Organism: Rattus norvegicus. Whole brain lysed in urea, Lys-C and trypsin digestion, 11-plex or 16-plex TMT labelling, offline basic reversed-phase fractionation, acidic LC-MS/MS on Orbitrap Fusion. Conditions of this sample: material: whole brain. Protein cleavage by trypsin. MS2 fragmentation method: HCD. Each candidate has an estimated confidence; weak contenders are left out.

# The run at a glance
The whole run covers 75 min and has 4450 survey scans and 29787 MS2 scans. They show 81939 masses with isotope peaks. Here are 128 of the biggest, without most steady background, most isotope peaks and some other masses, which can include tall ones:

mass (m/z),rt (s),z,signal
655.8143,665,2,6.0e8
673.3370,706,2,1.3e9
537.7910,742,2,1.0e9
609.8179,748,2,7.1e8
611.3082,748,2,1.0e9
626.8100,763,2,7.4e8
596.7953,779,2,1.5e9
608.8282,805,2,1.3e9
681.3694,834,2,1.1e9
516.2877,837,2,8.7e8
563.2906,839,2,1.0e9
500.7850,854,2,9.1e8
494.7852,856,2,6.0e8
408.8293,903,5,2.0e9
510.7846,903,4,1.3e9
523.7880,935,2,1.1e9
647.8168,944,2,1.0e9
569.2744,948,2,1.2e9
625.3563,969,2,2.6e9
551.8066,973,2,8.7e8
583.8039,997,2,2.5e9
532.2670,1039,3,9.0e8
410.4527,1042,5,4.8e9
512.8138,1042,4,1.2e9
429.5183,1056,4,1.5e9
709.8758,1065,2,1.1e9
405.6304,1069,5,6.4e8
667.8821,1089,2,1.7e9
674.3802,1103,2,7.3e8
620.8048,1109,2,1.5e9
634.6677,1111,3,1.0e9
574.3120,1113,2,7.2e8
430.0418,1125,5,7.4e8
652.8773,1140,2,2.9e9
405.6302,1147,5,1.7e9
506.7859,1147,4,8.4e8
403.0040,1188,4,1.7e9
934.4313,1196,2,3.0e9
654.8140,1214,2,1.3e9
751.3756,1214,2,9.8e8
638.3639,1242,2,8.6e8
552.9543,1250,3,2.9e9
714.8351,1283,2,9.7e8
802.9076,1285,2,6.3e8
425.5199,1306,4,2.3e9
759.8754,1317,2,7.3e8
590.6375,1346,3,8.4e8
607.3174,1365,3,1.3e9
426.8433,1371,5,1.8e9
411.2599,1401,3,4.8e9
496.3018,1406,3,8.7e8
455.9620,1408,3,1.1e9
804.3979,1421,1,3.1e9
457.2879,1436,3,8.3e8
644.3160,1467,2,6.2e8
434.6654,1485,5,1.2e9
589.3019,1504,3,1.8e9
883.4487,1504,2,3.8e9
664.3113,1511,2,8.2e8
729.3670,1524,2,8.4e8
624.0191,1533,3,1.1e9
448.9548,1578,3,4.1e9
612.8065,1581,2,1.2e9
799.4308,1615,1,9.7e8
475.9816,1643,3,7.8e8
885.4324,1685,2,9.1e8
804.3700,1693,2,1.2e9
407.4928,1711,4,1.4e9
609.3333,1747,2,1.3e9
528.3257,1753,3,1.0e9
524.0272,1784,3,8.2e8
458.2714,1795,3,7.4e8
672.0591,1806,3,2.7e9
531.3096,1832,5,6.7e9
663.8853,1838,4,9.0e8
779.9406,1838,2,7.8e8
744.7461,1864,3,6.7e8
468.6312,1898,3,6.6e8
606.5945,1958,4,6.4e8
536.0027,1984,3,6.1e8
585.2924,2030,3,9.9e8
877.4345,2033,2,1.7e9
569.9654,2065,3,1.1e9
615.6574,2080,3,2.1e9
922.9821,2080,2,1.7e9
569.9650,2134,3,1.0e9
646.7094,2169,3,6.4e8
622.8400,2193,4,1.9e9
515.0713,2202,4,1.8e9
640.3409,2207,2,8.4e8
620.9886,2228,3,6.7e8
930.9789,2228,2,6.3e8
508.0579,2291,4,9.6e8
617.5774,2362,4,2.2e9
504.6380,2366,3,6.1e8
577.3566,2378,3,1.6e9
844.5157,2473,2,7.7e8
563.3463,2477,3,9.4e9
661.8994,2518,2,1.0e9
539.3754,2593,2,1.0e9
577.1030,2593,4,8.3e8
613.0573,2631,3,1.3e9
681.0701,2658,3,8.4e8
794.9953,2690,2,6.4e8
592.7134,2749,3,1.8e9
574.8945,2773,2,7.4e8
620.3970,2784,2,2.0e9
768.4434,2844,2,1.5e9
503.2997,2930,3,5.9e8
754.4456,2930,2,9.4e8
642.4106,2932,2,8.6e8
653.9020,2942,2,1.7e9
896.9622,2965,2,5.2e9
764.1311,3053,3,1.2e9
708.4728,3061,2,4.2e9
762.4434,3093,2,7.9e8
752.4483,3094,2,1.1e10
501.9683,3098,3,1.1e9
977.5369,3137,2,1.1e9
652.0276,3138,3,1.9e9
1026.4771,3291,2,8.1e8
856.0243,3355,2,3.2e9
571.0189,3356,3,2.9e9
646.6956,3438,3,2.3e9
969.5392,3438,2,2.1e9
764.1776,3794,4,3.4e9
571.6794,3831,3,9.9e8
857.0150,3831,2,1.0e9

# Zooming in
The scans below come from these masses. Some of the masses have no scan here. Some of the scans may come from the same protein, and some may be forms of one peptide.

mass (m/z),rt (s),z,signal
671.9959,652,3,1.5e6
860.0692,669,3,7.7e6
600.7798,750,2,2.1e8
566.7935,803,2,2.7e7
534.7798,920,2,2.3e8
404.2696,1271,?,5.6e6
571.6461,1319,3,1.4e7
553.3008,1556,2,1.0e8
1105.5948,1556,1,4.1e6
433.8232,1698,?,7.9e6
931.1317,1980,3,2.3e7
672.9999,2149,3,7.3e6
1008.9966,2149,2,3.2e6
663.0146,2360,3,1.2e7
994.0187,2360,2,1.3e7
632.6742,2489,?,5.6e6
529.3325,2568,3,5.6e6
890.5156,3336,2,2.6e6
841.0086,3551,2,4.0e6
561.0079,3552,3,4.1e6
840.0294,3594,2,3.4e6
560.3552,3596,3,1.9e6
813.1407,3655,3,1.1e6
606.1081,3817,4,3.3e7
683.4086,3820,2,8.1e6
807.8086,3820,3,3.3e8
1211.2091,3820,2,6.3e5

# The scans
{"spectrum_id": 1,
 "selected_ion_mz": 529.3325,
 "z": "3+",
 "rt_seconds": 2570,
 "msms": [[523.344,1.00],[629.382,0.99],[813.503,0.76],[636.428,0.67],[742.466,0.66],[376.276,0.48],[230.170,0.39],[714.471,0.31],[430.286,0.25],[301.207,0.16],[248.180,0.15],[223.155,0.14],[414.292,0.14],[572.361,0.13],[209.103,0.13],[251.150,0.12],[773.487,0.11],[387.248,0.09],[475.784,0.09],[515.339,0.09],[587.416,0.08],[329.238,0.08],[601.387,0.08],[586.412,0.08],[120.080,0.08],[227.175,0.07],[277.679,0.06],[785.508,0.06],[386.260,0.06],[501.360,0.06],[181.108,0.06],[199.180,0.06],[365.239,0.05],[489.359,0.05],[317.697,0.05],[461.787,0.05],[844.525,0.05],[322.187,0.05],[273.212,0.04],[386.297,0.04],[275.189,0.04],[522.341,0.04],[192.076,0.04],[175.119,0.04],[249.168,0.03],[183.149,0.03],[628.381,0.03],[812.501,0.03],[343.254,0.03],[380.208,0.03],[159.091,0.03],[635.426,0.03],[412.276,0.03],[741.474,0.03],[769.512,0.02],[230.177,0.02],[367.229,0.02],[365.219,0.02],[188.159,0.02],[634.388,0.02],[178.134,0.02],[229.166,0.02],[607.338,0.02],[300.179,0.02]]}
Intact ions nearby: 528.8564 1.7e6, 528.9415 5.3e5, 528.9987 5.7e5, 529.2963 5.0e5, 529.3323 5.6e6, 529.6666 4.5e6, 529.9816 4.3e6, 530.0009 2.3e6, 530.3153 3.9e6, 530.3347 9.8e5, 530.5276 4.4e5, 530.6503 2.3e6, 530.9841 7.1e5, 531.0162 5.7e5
Proposed sequence: [TMT6plex]-ALTGGIAHLFK[TMT6plex]
Certainty: near certain
Competing matches: none
Source protein: Dihydrolipoyl dehydrogenase, mitochondrial (Dld, Q6P6R2)
Interpreted peaks: imm F = 120.080, internal-AH-28 = 181.108, internal-AH = 209.103, internal-HL-28 = 223.155, cleaved tag = 230.170, internal-HL = 251.150, a(1) = 273.212, b(1) = 301.207, internal-IAH = 322.187, y(1) = 376.276, a(2) = 386.297, y(4)^2 = 387.248, b(2) = 414.292, b(8)^2 = 475.784, b(3) = 515.339, y(2) = 523.344, b(4) = 572.361, a(5) = 601.387, b(5) = 629.382, y(10)-18^2 = 634.388, y(3) = 636.428, a(6) = 714.471, b(6) = 742.466, y(4) = 773.487, a(7) = 785.508, b(7) = 813.503, y(5) = 844.525

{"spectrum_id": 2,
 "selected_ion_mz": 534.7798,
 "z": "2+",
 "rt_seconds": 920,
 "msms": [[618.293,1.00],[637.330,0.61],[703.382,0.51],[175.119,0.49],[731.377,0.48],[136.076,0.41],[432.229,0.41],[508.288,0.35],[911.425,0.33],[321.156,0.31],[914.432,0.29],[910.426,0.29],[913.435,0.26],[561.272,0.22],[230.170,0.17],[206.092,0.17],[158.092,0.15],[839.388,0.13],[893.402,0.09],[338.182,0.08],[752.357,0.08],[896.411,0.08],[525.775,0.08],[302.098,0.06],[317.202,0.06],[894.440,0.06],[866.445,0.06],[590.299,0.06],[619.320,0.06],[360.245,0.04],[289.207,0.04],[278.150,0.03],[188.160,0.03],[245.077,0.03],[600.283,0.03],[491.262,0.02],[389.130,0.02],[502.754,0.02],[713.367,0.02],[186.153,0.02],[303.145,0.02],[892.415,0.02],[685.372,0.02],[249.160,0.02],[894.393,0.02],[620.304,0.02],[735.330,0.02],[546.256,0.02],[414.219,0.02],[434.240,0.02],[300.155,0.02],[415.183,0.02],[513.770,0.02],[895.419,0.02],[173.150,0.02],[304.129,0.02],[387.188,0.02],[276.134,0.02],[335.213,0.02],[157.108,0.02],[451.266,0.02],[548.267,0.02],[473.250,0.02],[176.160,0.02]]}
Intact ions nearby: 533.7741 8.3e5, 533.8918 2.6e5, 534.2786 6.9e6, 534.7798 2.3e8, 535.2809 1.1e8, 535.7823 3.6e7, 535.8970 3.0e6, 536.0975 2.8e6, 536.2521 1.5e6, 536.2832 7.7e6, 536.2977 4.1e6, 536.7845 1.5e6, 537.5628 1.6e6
Proposed sequence: [TMT6plex]-SDEGIYR
Certainty: near certain
Competing matches: none
Source protein: Neural cell adhesion molecule 2 (Ncam2, Q6RKB3)
Interpreted peaks: imm Y = 136.076, y(1)-18 = 157.108, y(1)-17 = 158.092, y(1) = 175.119, cleaved tag = 230.170, internal-DE = 245.077, a(1) = 289.207, internal-EGI = 300.155, internal-DEG = 302.098, b(1) = 317.202, y(2)-17 = 321.156, y(2) = 338.182, b(2)-18 = 414.219, internal-DEGI = 415.183, b(2) = 432.229, y(3)-17 = 434.240, y(3) = 451.266, y(4)-17 = 491.262, y(4) = 508.288, precursor-18^2 = 525.775, b(3) = 561.272, a(4) = 590.299, b(4)-18 = 600.283, b(4) = 618.293, y(5)-18 = 619.320, y(5)-17 = 620.304, y(5) = 637.330, a(5) = 703.382, b(5)-18 = 713.367, b(5) = 731.377, y(6)-17 = 735.330, y(6) = 752.357, a(6) = 866.445, b(6) = 894.440

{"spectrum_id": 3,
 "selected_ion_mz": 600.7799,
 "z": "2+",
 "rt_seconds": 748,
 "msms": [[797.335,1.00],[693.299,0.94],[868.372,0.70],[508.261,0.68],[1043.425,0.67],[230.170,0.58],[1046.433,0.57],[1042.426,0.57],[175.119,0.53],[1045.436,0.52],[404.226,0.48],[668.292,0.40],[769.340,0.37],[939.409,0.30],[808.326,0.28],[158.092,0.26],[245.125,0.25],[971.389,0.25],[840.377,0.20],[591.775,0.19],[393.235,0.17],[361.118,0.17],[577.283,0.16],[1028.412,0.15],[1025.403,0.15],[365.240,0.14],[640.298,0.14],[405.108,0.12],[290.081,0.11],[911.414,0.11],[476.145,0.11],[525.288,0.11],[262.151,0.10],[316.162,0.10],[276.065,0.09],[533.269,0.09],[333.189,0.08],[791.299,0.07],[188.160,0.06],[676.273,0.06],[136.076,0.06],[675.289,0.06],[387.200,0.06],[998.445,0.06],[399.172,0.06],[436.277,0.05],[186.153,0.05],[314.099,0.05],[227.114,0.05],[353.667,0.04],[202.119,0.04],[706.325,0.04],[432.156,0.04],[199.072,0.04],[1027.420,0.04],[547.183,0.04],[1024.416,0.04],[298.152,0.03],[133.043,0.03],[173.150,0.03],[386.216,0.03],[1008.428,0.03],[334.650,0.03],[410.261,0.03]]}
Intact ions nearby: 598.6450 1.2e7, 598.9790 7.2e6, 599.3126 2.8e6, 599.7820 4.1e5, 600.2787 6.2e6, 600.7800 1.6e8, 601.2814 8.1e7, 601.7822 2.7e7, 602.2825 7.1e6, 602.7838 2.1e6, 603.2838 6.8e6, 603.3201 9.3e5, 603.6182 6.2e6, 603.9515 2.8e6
Proposed sequence: [TMT6plex]-YDC[Carbamidomethyl]EAASR
Certainty: near certain
Competing matches: none
Source protein: Neural cell adhesion molecule 2 (Ncam2, Q6RKB3)
Interpreted peaks: imm C(cam) = 133.043, imm Y = 136.076, y(1)-17 = 158.092, y(1) = 175.119, cleaved tag = 230.170, y(2)-17 = 245.125, y(2) = 262.151, internal-DC[Carbamidomethyl] = 276.065, internal-C[Carbamidomethyl]E = 290.081, y(3)-17 = 316.162, y(3) = 333.189, internal-C[Carbamidomethyl]EA = 361.118, a(1) = 365.240, y(4)-18 = 386.216, y(4)-17 = 387.200, b(1) = 393.235, y(4) = 404.226, internal-DC[Carbamidomethyl]E = 405.108, internal-C[Carbamidomethyl]EAA = 432.156, internal-DC[Carbamidomethyl]EA = 476.145, b(2) = 508.261, y(5) = 533.269, precursor-18^2 = 591.775, a(3) = 640.298, b(3) = 668.292, y(6)-18 = 675.289, y(6)-17 = 676.273, y(6) = 693.299, a(4) = 769.340, y(7)-17 = 791.299, b(4) = 797.335, y(7) = 808.326, a(5) = 840.377, b(5) = 868.372, a(6) = 911.414, b(6) = 939.409, b(7)-18 = 1008.428

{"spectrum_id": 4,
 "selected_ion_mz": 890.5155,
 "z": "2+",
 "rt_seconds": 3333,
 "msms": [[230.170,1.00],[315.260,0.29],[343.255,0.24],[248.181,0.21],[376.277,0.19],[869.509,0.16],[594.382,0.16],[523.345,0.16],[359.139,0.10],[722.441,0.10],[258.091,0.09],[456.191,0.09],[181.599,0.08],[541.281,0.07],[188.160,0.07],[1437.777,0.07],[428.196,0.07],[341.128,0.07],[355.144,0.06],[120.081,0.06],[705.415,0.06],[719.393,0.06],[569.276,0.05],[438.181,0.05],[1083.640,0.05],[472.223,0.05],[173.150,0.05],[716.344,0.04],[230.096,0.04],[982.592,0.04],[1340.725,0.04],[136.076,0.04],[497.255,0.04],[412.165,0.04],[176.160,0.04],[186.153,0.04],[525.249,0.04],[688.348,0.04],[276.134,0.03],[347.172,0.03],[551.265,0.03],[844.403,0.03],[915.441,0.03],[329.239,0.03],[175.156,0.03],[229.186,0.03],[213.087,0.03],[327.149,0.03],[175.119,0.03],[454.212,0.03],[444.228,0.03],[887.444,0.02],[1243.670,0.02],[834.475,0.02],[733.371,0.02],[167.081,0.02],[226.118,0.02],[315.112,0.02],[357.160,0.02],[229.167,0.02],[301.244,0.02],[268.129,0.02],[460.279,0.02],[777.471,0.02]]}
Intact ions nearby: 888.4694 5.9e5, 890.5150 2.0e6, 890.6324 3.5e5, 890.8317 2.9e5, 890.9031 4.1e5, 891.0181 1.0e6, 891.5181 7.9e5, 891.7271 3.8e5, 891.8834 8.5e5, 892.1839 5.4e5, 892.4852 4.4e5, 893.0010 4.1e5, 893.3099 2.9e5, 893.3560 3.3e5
Proposed sequence: [TMT6plex]-LPPC[Carbamidomethyl]TIFQAFK[TMT6plex]
Certainty: near certain
Competing matches: none
Source protein: Nitric oxide synthase 1 (Nos1, P29476)
Interpreted peaks: imm F = 120.081, cleaved tag = 230.170, a(1) = 315.260, internal-PC[Carbamidomethyl]T-18 = 341.128, b(1) = 343.255, internal-FQA = 347.172, internal-PPC[Carbamidomethyl] = 355.144, internal-PC[Carbamidomethyl]T = 359.139, y(1) = 376.277, internal-PPC[Carbamidomethyl]T = 456.191, internal-PC[Carbamidomethyl]TI = 472.223, y(2) = 523.345, internal-PPC[Carbamidomethyl]TI = 569.276, y(3) = 594.382, y(4)-17 = 705.415, internal-PPC[Carbamidomethyl]TIF = 716.344, y(10)^2 = 719.393, y(4) = 722.441, y(5) = 869.509, y(6) = 982.592, y(7) = 1083.640, y(8) = 1243.670, y(9) = 1340.725, y(10) = 1437.777

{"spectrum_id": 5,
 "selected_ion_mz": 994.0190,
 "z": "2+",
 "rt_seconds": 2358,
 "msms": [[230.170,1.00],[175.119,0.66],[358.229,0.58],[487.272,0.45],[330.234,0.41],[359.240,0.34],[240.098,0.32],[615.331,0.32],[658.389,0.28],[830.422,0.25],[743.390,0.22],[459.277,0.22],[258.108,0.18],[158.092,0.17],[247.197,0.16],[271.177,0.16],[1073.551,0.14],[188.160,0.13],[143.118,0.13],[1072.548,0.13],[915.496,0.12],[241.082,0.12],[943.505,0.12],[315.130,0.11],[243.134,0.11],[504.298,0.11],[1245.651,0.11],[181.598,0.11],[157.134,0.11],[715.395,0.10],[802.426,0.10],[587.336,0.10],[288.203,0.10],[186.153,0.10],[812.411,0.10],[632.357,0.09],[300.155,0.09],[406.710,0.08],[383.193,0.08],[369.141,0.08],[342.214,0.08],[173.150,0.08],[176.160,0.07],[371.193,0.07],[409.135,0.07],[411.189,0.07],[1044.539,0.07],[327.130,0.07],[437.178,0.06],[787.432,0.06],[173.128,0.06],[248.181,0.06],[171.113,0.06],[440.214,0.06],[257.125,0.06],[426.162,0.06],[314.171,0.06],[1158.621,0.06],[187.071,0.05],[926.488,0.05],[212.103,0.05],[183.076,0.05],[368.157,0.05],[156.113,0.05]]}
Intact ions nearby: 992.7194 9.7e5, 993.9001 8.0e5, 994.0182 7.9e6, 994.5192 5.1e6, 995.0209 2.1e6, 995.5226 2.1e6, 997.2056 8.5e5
Proposed sequence: [TMT6plex]-QEQQSLEQEGLEALR
Certainty: near certain
Competing matches: none
Source protein: Secernin-2 (Scrn2, Q6AYR8)
Interpreted peaks: internal-GL-28 = 143.118, y(1)-17 = 158.092, internal-GL = 171.113, y(1) = 175.119, internal-EG = 187.071, cleaved tag = 230.170, internal-EQ-18 = 240.098, internal-LE = 243.134, internal-QQ = 257.125, internal-EQ = 258.108, y(2)-17 = 271.177, y(2) = 288.203, internal-EGL = 300.155, internal-LEA = 314.171, internal-QEG = 315.130, a(1) = 330.234, y(3)-17 = 342.214, b(1) = 358.229, y(3) = 359.240, internal-LEQ = 371.193, a(2) = 459.277, b(2) = 487.272, a(3) = 587.336, b(3) = 615.331, y(6) = 658.389, a(4) = 715.395, b(4) = 743.390, y(7) = 787.432, a(5) = 802.426, b(5)-18 = 812.411, b(5) = 830.422, y(8) = 915.496, b(6)-17 = 926.488, b(6) = 943.505, y(9) = 1044.539, b(7) = 1072.548, b(7) M+1 = 1073.551

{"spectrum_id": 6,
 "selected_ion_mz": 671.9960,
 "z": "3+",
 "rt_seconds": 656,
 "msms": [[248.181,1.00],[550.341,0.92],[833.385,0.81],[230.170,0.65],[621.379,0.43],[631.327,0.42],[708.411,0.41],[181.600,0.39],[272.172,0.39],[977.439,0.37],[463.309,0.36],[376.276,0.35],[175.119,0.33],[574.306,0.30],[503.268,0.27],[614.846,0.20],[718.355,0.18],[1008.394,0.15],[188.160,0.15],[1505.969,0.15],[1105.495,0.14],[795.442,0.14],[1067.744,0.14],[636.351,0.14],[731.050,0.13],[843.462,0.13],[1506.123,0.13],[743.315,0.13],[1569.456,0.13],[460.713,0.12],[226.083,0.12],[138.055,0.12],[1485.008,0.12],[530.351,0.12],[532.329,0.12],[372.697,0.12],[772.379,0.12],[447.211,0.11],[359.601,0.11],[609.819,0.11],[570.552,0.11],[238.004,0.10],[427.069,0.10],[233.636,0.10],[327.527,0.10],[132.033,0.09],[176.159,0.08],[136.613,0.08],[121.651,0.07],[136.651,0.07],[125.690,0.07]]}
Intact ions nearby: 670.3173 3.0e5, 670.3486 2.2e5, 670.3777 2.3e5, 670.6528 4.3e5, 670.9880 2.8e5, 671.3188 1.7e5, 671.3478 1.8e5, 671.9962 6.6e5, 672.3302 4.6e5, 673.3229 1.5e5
Proposed sequence: [TMT6plex]-EGSAGSDSGQNSSASSK[TMT6plex]
Certainty: near certain
Competing matches: none
Source protein: Intraflagellar transport 88 (Ift88, A0A096MK92)
Interpreted peaks: cleaved tag = 230.170, y(1) = 376.276, y(2) = 463.309, b(3) = 503.268, y(3)-18 = 532.329, y(3) = 550.341, b(4) = 574.306, y(4) = 621.379, b(5) = 631.327, y(5) = 708.411, b(6) = 718.355, y(6) = 795.442, b(7) = 833.385, b(9) = 977.439, b(10) = 1105.495

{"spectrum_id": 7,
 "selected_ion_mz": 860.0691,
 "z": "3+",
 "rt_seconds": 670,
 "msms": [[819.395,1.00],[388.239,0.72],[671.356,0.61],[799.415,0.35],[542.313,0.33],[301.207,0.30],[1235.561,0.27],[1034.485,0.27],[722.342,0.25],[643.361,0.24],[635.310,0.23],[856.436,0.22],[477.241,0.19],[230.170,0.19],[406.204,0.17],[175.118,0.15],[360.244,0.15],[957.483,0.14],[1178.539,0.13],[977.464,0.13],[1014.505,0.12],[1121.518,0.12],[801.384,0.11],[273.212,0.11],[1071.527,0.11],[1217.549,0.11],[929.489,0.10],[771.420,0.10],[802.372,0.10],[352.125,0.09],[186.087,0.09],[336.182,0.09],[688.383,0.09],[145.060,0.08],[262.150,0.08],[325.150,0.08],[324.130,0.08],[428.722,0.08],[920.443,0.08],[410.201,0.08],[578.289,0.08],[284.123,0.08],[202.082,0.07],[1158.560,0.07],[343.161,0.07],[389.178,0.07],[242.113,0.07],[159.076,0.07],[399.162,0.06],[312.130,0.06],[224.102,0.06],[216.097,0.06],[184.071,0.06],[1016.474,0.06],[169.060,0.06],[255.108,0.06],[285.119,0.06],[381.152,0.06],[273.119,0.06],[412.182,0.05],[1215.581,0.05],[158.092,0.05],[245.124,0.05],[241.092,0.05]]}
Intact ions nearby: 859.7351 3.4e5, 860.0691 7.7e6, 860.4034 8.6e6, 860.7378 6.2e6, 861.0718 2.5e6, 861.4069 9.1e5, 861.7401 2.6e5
Proposed sequence: [TMT6plex]-ASPGEQGTGGSGQGGSGGTPSGTAGSSR
Certainty: near certain
Competing matches: none
Source protein: SNF-related serine/threonine-protein kinase (Snrk, Q63553)
Interpreted peaks: internal-GS = 145.060, y(1)-17 = 158.092, internal-GT = 159.076, y(1) = 175.118, internal-GGS-18 = 184.071, internal-QG = 186.087, internal-GGS = 202.082, internal-GTG = 216.097, internal-SPG-18 = 224.102, cleaved tag = 230.170, internal-SPG = 242.113, y(2)-17 = 245.124, internal-SGQ-18 = 255.108, y(2) = 262.150, internal-SGQ = 273.119, a(1) = 273.212, internal-PGE = 284.123, b(1) = 301.207, internal-GTPS = 343.161, a(2) = 360.244, b(2) = 388.239, y(4)-17 = 389.178, y(4) = 406.204, y(9)^2 = 410.201, internal-PGEQ = 412.182, y(5) = 477.241, b(4) = 542.313, y(6) = 578.289, y(7) = 635.310, a(5) = 643.361, b(5) = 671.356, y(8) = 722.342, a(6) = 771.420, b(6) = 799.415, y(9)-18 = 801.384, y(9)-17 = 802.372, y(9) = 819.395, b(7) = 856.436, y(10) = 920.443, a(8) = 929.489, b(8) = 957.483, y(11) = 977.464, b(9) = 1014.505, y(12)-18 = 1016.474, y(12) = 1034.485, b(10) = 1071.527, y(13) = 1121.518, b(11) = 1158.560, y(14) = 1178.539, b(12) = 1215.581, y(15)-18 = 1217.549, y(15) = 1235.561

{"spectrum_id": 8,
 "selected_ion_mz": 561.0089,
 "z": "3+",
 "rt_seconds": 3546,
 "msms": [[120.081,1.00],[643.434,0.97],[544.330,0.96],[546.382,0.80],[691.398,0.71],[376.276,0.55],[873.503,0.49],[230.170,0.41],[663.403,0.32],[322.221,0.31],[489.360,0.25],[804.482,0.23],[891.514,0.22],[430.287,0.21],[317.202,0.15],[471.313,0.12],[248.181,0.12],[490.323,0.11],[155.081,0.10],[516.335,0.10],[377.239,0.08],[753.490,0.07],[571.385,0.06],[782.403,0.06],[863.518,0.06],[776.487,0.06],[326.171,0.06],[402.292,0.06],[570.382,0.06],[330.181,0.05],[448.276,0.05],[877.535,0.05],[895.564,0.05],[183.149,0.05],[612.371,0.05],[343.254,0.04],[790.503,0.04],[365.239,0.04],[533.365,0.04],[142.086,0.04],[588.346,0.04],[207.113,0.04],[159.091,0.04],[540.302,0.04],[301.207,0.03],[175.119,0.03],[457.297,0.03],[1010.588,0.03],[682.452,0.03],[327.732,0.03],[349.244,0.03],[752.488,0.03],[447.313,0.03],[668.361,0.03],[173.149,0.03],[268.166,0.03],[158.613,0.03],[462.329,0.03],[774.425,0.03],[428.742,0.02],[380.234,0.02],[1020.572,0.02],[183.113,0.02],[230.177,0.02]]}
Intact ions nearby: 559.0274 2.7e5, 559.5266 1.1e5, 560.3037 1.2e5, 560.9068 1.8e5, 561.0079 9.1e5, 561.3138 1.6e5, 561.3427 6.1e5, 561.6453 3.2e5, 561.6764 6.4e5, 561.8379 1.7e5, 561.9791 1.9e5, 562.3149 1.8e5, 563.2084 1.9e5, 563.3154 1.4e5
Proposed sequence: [TMT6plex]-SLNFLSFPGLK[TMT6plex]
Certainty: near certain
Competing matches: none
Source protein: N-acetylneuraminate lyase (Npl, Q66H59)
Interpreted peaks: imm F = 120.081, internal-PG = 155.081, cleaved tag = 230.170, internal-PGL = 268.166, b(1) = 317.202, y(4)^2 = 322.221, y(1) = 376.276, a(2) = 402.292, b(2) = 430.287, y(2) = 489.360, a(3) = 516.335, b(3) = 544.330, y(3) = 546.382, y(4) = 643.434, a(4) = 663.403, b(4) = 691.398, a(5) = 776.487, y(5) = 790.503, b(5) = 804.482, a(6) = 863.518, b(6)-18 = 873.503, y(6) = 877.535, b(6) = 891.514, b(7)-18 = 1020.572

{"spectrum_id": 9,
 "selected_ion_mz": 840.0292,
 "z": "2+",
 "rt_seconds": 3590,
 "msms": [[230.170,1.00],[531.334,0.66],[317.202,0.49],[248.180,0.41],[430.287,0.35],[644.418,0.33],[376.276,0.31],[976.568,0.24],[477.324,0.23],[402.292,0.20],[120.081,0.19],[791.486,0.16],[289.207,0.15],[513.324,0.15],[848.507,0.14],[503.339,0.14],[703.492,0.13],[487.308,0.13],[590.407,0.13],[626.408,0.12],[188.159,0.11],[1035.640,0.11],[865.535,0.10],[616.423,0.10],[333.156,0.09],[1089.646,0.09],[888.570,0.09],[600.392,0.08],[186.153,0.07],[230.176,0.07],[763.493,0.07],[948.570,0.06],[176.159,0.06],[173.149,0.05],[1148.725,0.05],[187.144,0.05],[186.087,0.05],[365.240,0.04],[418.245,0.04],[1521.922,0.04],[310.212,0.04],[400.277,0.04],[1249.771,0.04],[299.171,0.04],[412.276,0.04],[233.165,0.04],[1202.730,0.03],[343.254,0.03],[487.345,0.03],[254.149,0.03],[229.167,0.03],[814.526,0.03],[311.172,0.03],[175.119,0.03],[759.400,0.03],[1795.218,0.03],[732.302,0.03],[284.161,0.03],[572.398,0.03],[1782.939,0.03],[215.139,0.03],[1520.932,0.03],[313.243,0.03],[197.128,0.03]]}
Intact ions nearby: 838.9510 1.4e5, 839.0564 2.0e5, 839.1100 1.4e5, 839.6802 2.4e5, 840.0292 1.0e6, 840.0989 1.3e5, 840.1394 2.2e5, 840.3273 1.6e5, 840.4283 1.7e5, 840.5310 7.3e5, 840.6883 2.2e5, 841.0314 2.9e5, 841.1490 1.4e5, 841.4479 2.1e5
Proposed sequence: [TMT6plex]-SLTLFGQLLTK[TMT6plex]
Certainty: near certain
Competing matches: none
Source protein: Plexin-A1 (Plxna1, A0A8I6AGW9)
Interpreted peaks: imm F = 120.081, internal-GQ = 186.087, internal-LT-28 = 187.144, internal-LT-18 = 197.128, internal-LT = 215.139, cleaved tag = 230.170, a(1) = 289.207, internal-GQL = 299.171, b(1) = 317.202, internal-FGQ = 333.156, y(1) = 376.276, a(2) = 402.292, b(2)-18 = 412.276, b(2) = 430.287, y(2) = 477.324, a(3) = 503.339, b(3)-18 = 513.324, b(3) = 531.334, y(3)-18 = 572.398, y(3) = 590.407, a(4) = 616.423, b(4)-18 = 626.408, b(4) = 644.418, y(4) = 703.492, a(5) = 763.493, b(5) = 791.486, y(5)-17 = 814.526, b(6) = 848.507, y(6) = 888.570, a(7) = 948.570, b(7) = 976.568, y(7) = 1035.640, b(8) = 1089.646, y(8) = 1148.725, b(9) = 1202.730, y(9) = 1249.771

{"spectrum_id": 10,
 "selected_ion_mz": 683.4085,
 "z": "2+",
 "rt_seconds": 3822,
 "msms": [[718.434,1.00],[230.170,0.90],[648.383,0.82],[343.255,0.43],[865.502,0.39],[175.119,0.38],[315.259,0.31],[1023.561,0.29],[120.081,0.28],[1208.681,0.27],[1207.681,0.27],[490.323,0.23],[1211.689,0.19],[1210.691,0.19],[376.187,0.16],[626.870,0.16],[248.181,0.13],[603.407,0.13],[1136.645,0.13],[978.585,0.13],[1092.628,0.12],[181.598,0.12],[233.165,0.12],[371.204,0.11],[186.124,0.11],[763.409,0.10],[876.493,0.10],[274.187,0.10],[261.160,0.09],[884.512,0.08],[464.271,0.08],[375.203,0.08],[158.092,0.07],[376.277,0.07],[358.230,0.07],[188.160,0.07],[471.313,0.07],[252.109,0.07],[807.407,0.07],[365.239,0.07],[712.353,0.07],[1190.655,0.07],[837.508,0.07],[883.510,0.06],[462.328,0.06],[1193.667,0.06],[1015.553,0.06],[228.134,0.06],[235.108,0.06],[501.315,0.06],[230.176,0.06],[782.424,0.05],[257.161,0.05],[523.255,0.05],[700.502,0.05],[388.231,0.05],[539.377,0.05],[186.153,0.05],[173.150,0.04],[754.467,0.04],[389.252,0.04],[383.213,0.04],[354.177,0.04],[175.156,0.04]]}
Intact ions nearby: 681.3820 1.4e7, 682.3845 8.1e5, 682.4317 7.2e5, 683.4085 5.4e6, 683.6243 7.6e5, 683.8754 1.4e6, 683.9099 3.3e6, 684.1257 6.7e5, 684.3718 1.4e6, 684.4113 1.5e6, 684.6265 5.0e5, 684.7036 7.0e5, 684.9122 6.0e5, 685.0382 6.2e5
Proposed sequence: [TMT6plex]-LFLDFLNVR
Certainty: near certain
Competing matches: none
Source protein: Sorting nexin-24 (Snx24, Q5U2S5)
Interpreted peaks: imm F = 120.081, y(1)-17 = 158.092, y(1) = 175.119, internal-LN = 228.134, cleaved tag = 230.170, internal-FL-28 = 233.165, y(2)-17 = 257.161, internal-FL = 261.160, y(2) = 274.187, a(1) = 315.259, b(1) = 343.255, y(3)-17 = 371.204, internal-FLN = 375.203, internal-FLD = 376.187, y(3) = 388.231, a(2) = 462.328, b(2) = 490.323, y(4) = 501.315, internal-FLDF = 523.255, b(3) = 603.407, y(5) = 648.383, b(4) = 718.434, y(6) = 763.409, a(5) = 837.508, b(5) = 865.502, y(7) = 876.493, b(6) = 978.585, y(8) = 1023.561, b(7) = 1092.628

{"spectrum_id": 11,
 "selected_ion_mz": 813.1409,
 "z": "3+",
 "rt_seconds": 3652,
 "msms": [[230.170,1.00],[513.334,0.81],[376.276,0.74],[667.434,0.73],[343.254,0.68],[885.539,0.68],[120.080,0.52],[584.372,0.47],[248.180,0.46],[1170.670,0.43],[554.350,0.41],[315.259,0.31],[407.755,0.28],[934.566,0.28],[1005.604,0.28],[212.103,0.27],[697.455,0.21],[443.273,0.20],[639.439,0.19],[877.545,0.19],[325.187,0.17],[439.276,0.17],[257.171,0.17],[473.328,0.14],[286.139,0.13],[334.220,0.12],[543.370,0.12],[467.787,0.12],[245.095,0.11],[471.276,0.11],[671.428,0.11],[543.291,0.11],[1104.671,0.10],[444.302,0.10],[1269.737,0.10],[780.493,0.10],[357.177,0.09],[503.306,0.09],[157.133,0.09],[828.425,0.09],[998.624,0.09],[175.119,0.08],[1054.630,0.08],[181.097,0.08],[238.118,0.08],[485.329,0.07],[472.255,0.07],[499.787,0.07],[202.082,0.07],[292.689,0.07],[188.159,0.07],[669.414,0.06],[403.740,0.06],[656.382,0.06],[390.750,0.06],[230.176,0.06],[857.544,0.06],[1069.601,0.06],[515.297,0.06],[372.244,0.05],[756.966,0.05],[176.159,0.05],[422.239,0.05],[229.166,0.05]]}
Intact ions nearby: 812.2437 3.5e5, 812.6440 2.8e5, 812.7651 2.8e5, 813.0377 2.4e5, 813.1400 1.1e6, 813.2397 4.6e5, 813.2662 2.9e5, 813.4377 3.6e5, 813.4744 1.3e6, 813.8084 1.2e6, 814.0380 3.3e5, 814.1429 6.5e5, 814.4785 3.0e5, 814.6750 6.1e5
Proposed sequence: [TMT6plex]-IPNIFAIGDVVAGPM[Oxidation]LAHK[TMT6plex]
Certainty: near certain
Competing matches: none
Source protein: Dihydrolipoyl dehydrogenase, mitochondrial (Dld, Q6P6R2)
Interpreted peaks: imm F = 120.080, internal-PN = 212.103, cleaved tag = 230.170, internal-PM[Oxidation] = 245.095, y(2)^2 = 257.171, internal-IGD = 286.139, y(3)^2 = 292.689, a(1) = 315.259, internal-PNI = 325.187, b(1) = 343.254, internal-AIGD = 357.177, y(1) = 376.276, y(6)-64^2 = 439.276, y(7)-64^2 = 467.787, y(6)^2 = 471.276, internal-PNIF = 472.255, y(7)^2 = 499.787, y(2) = 513.334, internal-PNIFA = 543.291, b(3) = 554.350, y(3) = 584.372, a(4) = 639.439, b(4) = 667.434, y(4) = 697.455, y(5)-64 = 780.493, a(6) = 857.544, y(6)-64 = 877.545, b(6) = 885.539, y(7)-64 = 934.566, b(7) = 998.624, y(8)-64 = 1005.604, y(8) = 1069.601, y(9)-64 = 1104.671, b(9) = 1170.670, b(10) = 1269.737

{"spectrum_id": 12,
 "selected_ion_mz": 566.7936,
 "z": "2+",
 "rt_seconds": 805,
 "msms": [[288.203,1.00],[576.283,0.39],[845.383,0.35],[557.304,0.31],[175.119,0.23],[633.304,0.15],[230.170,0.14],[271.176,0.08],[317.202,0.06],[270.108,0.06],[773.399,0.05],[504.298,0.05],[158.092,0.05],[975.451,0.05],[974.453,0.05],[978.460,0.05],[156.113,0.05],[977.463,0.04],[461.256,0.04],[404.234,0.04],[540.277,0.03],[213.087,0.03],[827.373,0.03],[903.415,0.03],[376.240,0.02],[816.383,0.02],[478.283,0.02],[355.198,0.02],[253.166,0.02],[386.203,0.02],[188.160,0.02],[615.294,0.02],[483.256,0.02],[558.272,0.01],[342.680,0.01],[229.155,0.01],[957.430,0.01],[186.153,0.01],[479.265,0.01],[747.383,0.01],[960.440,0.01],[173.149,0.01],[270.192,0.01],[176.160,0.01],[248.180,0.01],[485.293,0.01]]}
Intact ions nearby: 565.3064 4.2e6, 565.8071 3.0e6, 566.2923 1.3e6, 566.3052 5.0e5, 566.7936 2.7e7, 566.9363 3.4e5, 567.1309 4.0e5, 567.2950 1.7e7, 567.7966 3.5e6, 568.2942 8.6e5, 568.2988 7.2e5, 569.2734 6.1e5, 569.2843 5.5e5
Proposed sequence: [TMT6plex]-SSGDGPDLR
Certainty: near certain
Competing matches: none
Source protein: Nitric oxide synthase 1 (Nos1, P29476)
Interpreted peaks: y(1)-17 = 158.092, y(1) = 175.119, internal-PD = 213.087, cleaved tag = 230.170, internal-DGP = 270.108, y(2)-18 = 270.192, y(2)-17 = 271.176, y(2) = 288.203, b(1) = 317.202, a(2) = 376.240, y(3)-17 = 386.203, b(2) = 404.234, b(3) = 461.256, y(4)-17 = 483.256, y(5)-17 = 540.277, y(5) = 557.304, b(4) = 576.283, b(5)-18 = 615.294, b(5) = 633.304, y(8) = 816.383, b(7)-18 = 827.373, b(7) = 845.383

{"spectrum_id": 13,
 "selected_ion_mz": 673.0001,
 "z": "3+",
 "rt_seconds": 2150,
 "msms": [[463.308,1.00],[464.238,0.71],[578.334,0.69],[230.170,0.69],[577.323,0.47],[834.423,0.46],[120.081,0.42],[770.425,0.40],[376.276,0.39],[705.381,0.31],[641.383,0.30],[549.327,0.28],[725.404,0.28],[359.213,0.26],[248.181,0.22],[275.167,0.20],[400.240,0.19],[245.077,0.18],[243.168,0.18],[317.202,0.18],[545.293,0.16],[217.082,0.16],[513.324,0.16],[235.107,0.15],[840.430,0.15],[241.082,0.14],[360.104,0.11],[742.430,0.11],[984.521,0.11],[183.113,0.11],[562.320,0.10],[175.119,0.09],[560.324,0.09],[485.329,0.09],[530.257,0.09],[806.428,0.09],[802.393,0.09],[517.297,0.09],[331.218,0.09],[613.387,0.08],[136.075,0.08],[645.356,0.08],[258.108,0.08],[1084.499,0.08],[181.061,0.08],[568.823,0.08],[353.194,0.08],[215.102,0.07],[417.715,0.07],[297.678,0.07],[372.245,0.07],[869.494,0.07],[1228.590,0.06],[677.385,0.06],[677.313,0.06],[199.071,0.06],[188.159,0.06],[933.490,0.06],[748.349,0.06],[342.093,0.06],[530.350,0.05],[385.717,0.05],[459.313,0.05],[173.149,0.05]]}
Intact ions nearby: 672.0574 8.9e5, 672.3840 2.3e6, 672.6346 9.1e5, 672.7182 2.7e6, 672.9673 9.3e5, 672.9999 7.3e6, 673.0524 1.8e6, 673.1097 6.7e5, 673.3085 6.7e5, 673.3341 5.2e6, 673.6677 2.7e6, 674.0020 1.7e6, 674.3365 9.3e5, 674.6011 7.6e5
Proposed sequence: [TMT6plex]-SM[Oxidation]IQEVDEDFDSK[TMT6plex]
Certainty: near certain
Competing matches: none
Source protein: EF-hand domain-containing protein D2 (Efhd2, Q4FZY0)
Interpreted peaks: imm F = 120.081, internal-VD = 215.102, internal-DE-28 = 217.082, cleaved tag = 230.170, internal-DE = 245.077, internal-QE = 258.108, b(1) = 317.202, internal-DED-18 = 342.093, internal-DED = 360.104, y(1) = 376.276, b(2)-64 = 400.240, y(2) = 463.308, b(2) = 464.238, b(3)-64 = 513.324, a(3) = 549.327, y(3)-18 = 560.324, b(3) = 577.323, y(3) = 578.334, b(4)-64 = 641.383, a(4) = 677.385, b(4) = 705.381, y(4) = 725.404, b(5)-64 = 770.425, a(5) = 806.428, b(5) = 834.423, y(5) = 840.430, b(6)-64 = 869.494, b(6) = 933.490, b(7)-64 = 984.521, y(7) = 1084.499, b(9)-64 = 1228.590

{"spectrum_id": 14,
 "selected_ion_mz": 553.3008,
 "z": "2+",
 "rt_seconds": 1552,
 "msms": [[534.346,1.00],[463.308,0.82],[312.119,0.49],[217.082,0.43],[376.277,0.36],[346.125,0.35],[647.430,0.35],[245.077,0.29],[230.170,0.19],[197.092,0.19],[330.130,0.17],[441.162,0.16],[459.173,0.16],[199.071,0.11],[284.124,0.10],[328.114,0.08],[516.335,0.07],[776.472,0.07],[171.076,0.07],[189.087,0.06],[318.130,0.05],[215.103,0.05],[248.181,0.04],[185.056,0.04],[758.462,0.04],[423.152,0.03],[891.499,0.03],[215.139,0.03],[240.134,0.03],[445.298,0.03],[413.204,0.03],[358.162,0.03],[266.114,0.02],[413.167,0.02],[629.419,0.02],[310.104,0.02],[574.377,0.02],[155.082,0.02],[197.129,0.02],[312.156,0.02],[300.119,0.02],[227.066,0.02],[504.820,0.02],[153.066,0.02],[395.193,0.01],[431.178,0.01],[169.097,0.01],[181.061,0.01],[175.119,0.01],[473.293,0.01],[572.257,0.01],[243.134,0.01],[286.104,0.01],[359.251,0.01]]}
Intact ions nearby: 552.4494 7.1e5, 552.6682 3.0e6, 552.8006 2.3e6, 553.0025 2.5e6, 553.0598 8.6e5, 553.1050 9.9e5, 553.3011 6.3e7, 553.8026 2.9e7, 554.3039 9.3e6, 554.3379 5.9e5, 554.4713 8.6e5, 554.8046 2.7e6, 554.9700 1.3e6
Proposed sequence: [Acetyl]-ATDELASK[TMT6plex]
Certainty: near certain
Competing matches: none
Source protein: EF-hand domain-containing protein D2 (Efhd2, Q4FZY0)
Interpreted peaks: internal-TD-28 = 189.087, b(2)-18 = 197.092, internal-TD-18 = 199.071, b(2) = 215.103, internal-EL-28 = 215.139, internal-TD = 217.082, internal-DE-18 = 227.066, cleaved tag = 230.170, internal-EL = 243.134, internal-DE = 245.077, b(3)-18 = 312.119, internal-TDE-18 = 328.114, b(3) = 330.130, internal-TDE = 346.125, internal-DEL = 358.162, y(1)-17 = 359.251, y(1) = 376.277, a(4) = 431.178, b(4)-18 = 441.162, y(2)-18 = 445.298, b(4) = 459.173, y(2) = 463.308, y(3)-18 = 516.335, y(3) = 534.346, b(5) = 572.257, y(4)-18 = 629.419, y(4) = 647.430, y(5)-18 = 758.462, y(5) = 776.472, y(6) = 891.499

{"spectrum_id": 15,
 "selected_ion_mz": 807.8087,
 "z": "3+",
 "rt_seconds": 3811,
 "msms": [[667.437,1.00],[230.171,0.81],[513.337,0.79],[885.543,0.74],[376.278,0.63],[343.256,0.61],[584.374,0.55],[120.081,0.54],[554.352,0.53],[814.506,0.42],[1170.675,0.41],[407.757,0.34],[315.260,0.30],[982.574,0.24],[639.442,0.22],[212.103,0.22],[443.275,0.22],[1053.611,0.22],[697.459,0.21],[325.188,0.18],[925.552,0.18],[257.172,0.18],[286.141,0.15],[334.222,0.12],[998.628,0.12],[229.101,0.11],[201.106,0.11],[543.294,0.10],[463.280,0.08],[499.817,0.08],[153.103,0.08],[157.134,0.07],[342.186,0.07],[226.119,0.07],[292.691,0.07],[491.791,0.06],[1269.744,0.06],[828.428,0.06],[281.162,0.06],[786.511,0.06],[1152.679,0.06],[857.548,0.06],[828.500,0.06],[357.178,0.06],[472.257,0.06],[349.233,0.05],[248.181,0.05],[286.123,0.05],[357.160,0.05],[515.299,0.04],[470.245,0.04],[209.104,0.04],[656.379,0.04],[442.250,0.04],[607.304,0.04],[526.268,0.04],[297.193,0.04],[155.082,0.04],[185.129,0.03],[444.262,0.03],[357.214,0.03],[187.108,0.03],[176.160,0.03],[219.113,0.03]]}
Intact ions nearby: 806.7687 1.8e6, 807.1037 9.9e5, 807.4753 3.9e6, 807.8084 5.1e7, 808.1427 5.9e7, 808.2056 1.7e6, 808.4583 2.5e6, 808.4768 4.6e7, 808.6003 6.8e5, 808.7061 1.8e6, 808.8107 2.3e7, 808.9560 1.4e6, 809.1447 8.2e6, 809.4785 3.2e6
Relative to scan 11, the neutral mass is about 16.00 Da lighter. Recurring here: that scan's b(9), b(10), y(1), y(2), y(2)^2, y(3), y(3)^2 and y(4). Shifted by that mass, divided by the ion's charge: that scan's y(6)^2 to 463.280, y(7)^2 to 491.791, y(8) to 1053.611.
Proposed sequence: [TMT6plex]-IPNIFAIGDVVAGPMLAHK[TMT6plex]
Certainty: near certain
Competing matches: none
Source protein: Dihydrolipoyl dehydrogenase, mitochondrial (Dld, Q6P6R2)
Interpreted peaks: imm F = 120.081, internal-GP = 155.082, internal-AI-28 = 157.134, internal-AI = 185.129, internal-PM-28 = 201.106, internal-AH = 209.104, internal-PN = 212.103, internal-FA = 219.113, internal-AGP = 226.119, internal-PM = 229.101, cleaved tag = 230.171, y(2)^2 = 257.172, internal-GPM = 286.123, internal-IGD = 286.141, y(3)^2 = 292.691, a(1) = 315.260, internal-PNI = 325.188, internal-PML = 342.186, b(1) = 343.256, y(4)^2 = 349.233, internal-AGPM = 357.160, internal-AIGD = 357.178, y(1) = 376.278, y(6)^2 = 463.280, internal-PNIF = 472.257, y(7)^2 = 491.791, y(2) = 513.337, internal-PNIFA = 543.294, b(3) = 554.352, y(3) = 584.374, a(4) = 639.442, internal-PNIFAI = 656.379, b(4) = 667.437, y(4) = 697.459, a(5) = 786.511, b(5) = 814.506, y(5) = 828.500, a(6) = 857.548, b(6) = 885.543, y(6) = 925.552, y(7) = 982.574, b(7) = 998.628, y(8) = 1053.611, y(9) = 1152.679, b(9) = 1170.675, b(10) = 1269.744

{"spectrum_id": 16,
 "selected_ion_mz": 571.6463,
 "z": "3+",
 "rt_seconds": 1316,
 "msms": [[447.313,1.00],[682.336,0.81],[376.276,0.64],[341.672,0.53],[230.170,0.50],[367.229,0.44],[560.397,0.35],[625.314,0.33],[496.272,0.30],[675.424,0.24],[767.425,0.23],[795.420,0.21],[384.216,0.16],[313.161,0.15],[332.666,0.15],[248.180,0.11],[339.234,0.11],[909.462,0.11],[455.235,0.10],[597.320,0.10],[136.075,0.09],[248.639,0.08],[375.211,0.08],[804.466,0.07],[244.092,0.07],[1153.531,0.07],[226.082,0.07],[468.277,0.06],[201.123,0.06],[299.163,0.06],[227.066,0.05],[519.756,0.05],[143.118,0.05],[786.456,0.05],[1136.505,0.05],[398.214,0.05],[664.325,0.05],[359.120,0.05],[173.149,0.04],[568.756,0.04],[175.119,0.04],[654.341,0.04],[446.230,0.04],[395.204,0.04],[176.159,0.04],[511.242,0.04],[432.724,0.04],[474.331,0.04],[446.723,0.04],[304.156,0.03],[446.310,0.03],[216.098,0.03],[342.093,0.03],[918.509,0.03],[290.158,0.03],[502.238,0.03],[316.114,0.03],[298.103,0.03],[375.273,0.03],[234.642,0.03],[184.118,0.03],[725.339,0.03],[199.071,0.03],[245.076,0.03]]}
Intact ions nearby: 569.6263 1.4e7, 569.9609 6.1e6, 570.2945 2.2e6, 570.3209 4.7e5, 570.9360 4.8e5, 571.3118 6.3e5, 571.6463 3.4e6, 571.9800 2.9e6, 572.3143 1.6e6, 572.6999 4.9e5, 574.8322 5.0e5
Proposed sequence: [TMT6plex]-HEEGLNEDLAK[TMT6plex]
Certainty: near certain
Competing matches: none
Source protein: SNF-related serine/threonine-protein kinase (Snrk, Q63553)
Interpreted peaks: b(1)^2 = 184.118, internal-NE-28 = 216.098, internal-NE-18 = 226.082, internal-ED-18 = 227.066, cleaved tag = 230.170, internal-NE = 244.092, internal-ED = 245.076, b(2)^2 = 248.639, internal-EEG-18 = 298.103, b(3)-18^2 = 304.156, b(3)^2 = 313.161, internal-EEG = 316.114, b(4)-18^2 = 332.666, a(1) = 339.234, b(4)^2 = 341.672, internal-NED = 359.120, b(1) = 367.229, y(1) = 376.276, b(5)^2 = 398.214, b(6)-18^2 = 446.230, b(6)-17^2 = 446.723, y(2) = 447.313, b(6)^2 = 455.235, a(2) = 468.277, b(2) = 496.272, b(7)-17^2 = 511.242, b(7)^2 = 519.756, y(3) = 560.397, b(8)-17^2 = 568.756, a(3) = 597.320, b(3) = 625.314, a(4) = 654.341, b(4)-18 = 664.325, y(4) = 675.424, b(4) = 682.336, a(5) = 767.425, y(5)-18 = 786.456, b(5) = 795.420, y(5) = 804.466, b(6) = 909.462, y(6) = 918.509, b(8)-17 = 1136.505, b(8) = 1153.531

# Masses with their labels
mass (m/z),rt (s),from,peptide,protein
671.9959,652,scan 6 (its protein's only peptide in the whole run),[TMT6plex]-EGSAGSDSGQNSSASSK[TMT6plex],Ift88 (rests on one peptide)
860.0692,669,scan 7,[TMT6plex]-ASPGEQGTGGSGQGGSGGTPSGTAGSSR,Snrk
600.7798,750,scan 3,[TMT6plex]-YDC[Carbamidomethyl]EAASR,Ncam2
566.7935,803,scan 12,[TMT6plex]-SSGDGPDLR,Nos1
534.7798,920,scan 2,[TMT6plex]-SDEGIYR,Ncam2
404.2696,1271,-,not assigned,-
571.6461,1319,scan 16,[TMT6plex]-HEEGLNEDLAK[TMT6plex],Snrk
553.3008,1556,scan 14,[Acetyl]-ATDELASK[TMT6plex],Efhd2
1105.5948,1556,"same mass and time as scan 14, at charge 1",[Acetyl]-ATDELASK[TMT6plex],Efhd2
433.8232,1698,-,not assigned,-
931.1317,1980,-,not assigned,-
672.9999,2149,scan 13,[TMT6plex]-SM[Oxidation]IQEVDEDFDSK[TMT6plex],Efhd2
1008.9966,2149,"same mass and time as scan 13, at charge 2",[TMT6plex]-SM[Oxidation]IQEVDEDFDSK[TMT6plex],Efhd2
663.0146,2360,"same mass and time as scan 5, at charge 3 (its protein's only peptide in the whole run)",[TMT6plex]-QEQQSLEQEGLEALR,Scrn2 (rests on one peptide)
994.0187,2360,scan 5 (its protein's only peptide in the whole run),[TMT6plex]-QEQQSLEQEGLEALR,Scrn2 (rests on one peptide)
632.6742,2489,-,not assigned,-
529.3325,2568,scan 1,[TMT6plex]-ALTGGIAHLFK[TMT6plex],Dld
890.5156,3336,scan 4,[TMT6plex]-LPPC[Carbamidomethyl]TIFQAFK[TMT6plex],Nos1
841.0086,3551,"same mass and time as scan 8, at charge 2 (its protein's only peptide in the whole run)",[TMT6plex]-SLNFLSFPGLK[TMT6plex],Npl (rests on one peptide)
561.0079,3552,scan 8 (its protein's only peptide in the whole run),[TMT6plex]-SLNFLSFPGLK[TMT6plex],Npl (rests on one peptide)
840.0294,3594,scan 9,[TMT6plex]-SLTLFGQLLTK[TMT6plex],Plxna1
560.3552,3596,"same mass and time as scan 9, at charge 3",[TMT6plex]-SLTLFGQLLTK[TMT6plex],Plxna1
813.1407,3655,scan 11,[TMT6plex]-IPNIFAIGDVVAGPM[Oxidation]LAHK[TMT6plex],Dld
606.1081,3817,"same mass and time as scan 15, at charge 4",[TMT6plex]-IPNIFAIGDVVAGPMLAHK[TMT6plex],Dld
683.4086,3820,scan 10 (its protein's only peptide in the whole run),[TMT6plex]-LFLDFLNVR,Snx24 (rests on one peptide)
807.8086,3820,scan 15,[TMT6plex]-IPNIFAIGDVVAGPMLAHK[TMT6plex],Dld
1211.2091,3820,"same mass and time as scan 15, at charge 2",[TMT6plex]-IPNIFAIGDVVAGPMLAHK[TMT6plex],Dld

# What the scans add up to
- Scans 1, 11 and 15: 2 peptides of Dihydrolipoyl dehydrogenase, mitochondrial (Dld, Q6P6R2). These scans cover residues 133-143 and 347-365 of its 509 residues.
- Scans 2 and 3: 2 peptides of Neural cell adhesion molecule 2 (Ncam2, Q6RKB3). These scans cover residues 179-185 and 378-385 of its 837 residues.
- Scans 4 and 12: 2 peptides of Nitric oxide synthase 1 (Nos1, P29476). These scans cover residues 857-865 and 1085-1095 of its 1429 residues.
- Scans 7 and 16: 2 peptides of SNF-related serine/threonine-protein kinase (Snrk, Q63553). These scans cover residues 107-117 and 595-622 of its 746 residues.
- Scans 13 and 14: 2 peptides of EF-hand domain-containing protein D2 (Efhd2, Q4FZY0). These scans cover residues 2-9 and 134-146 of its 239 residues.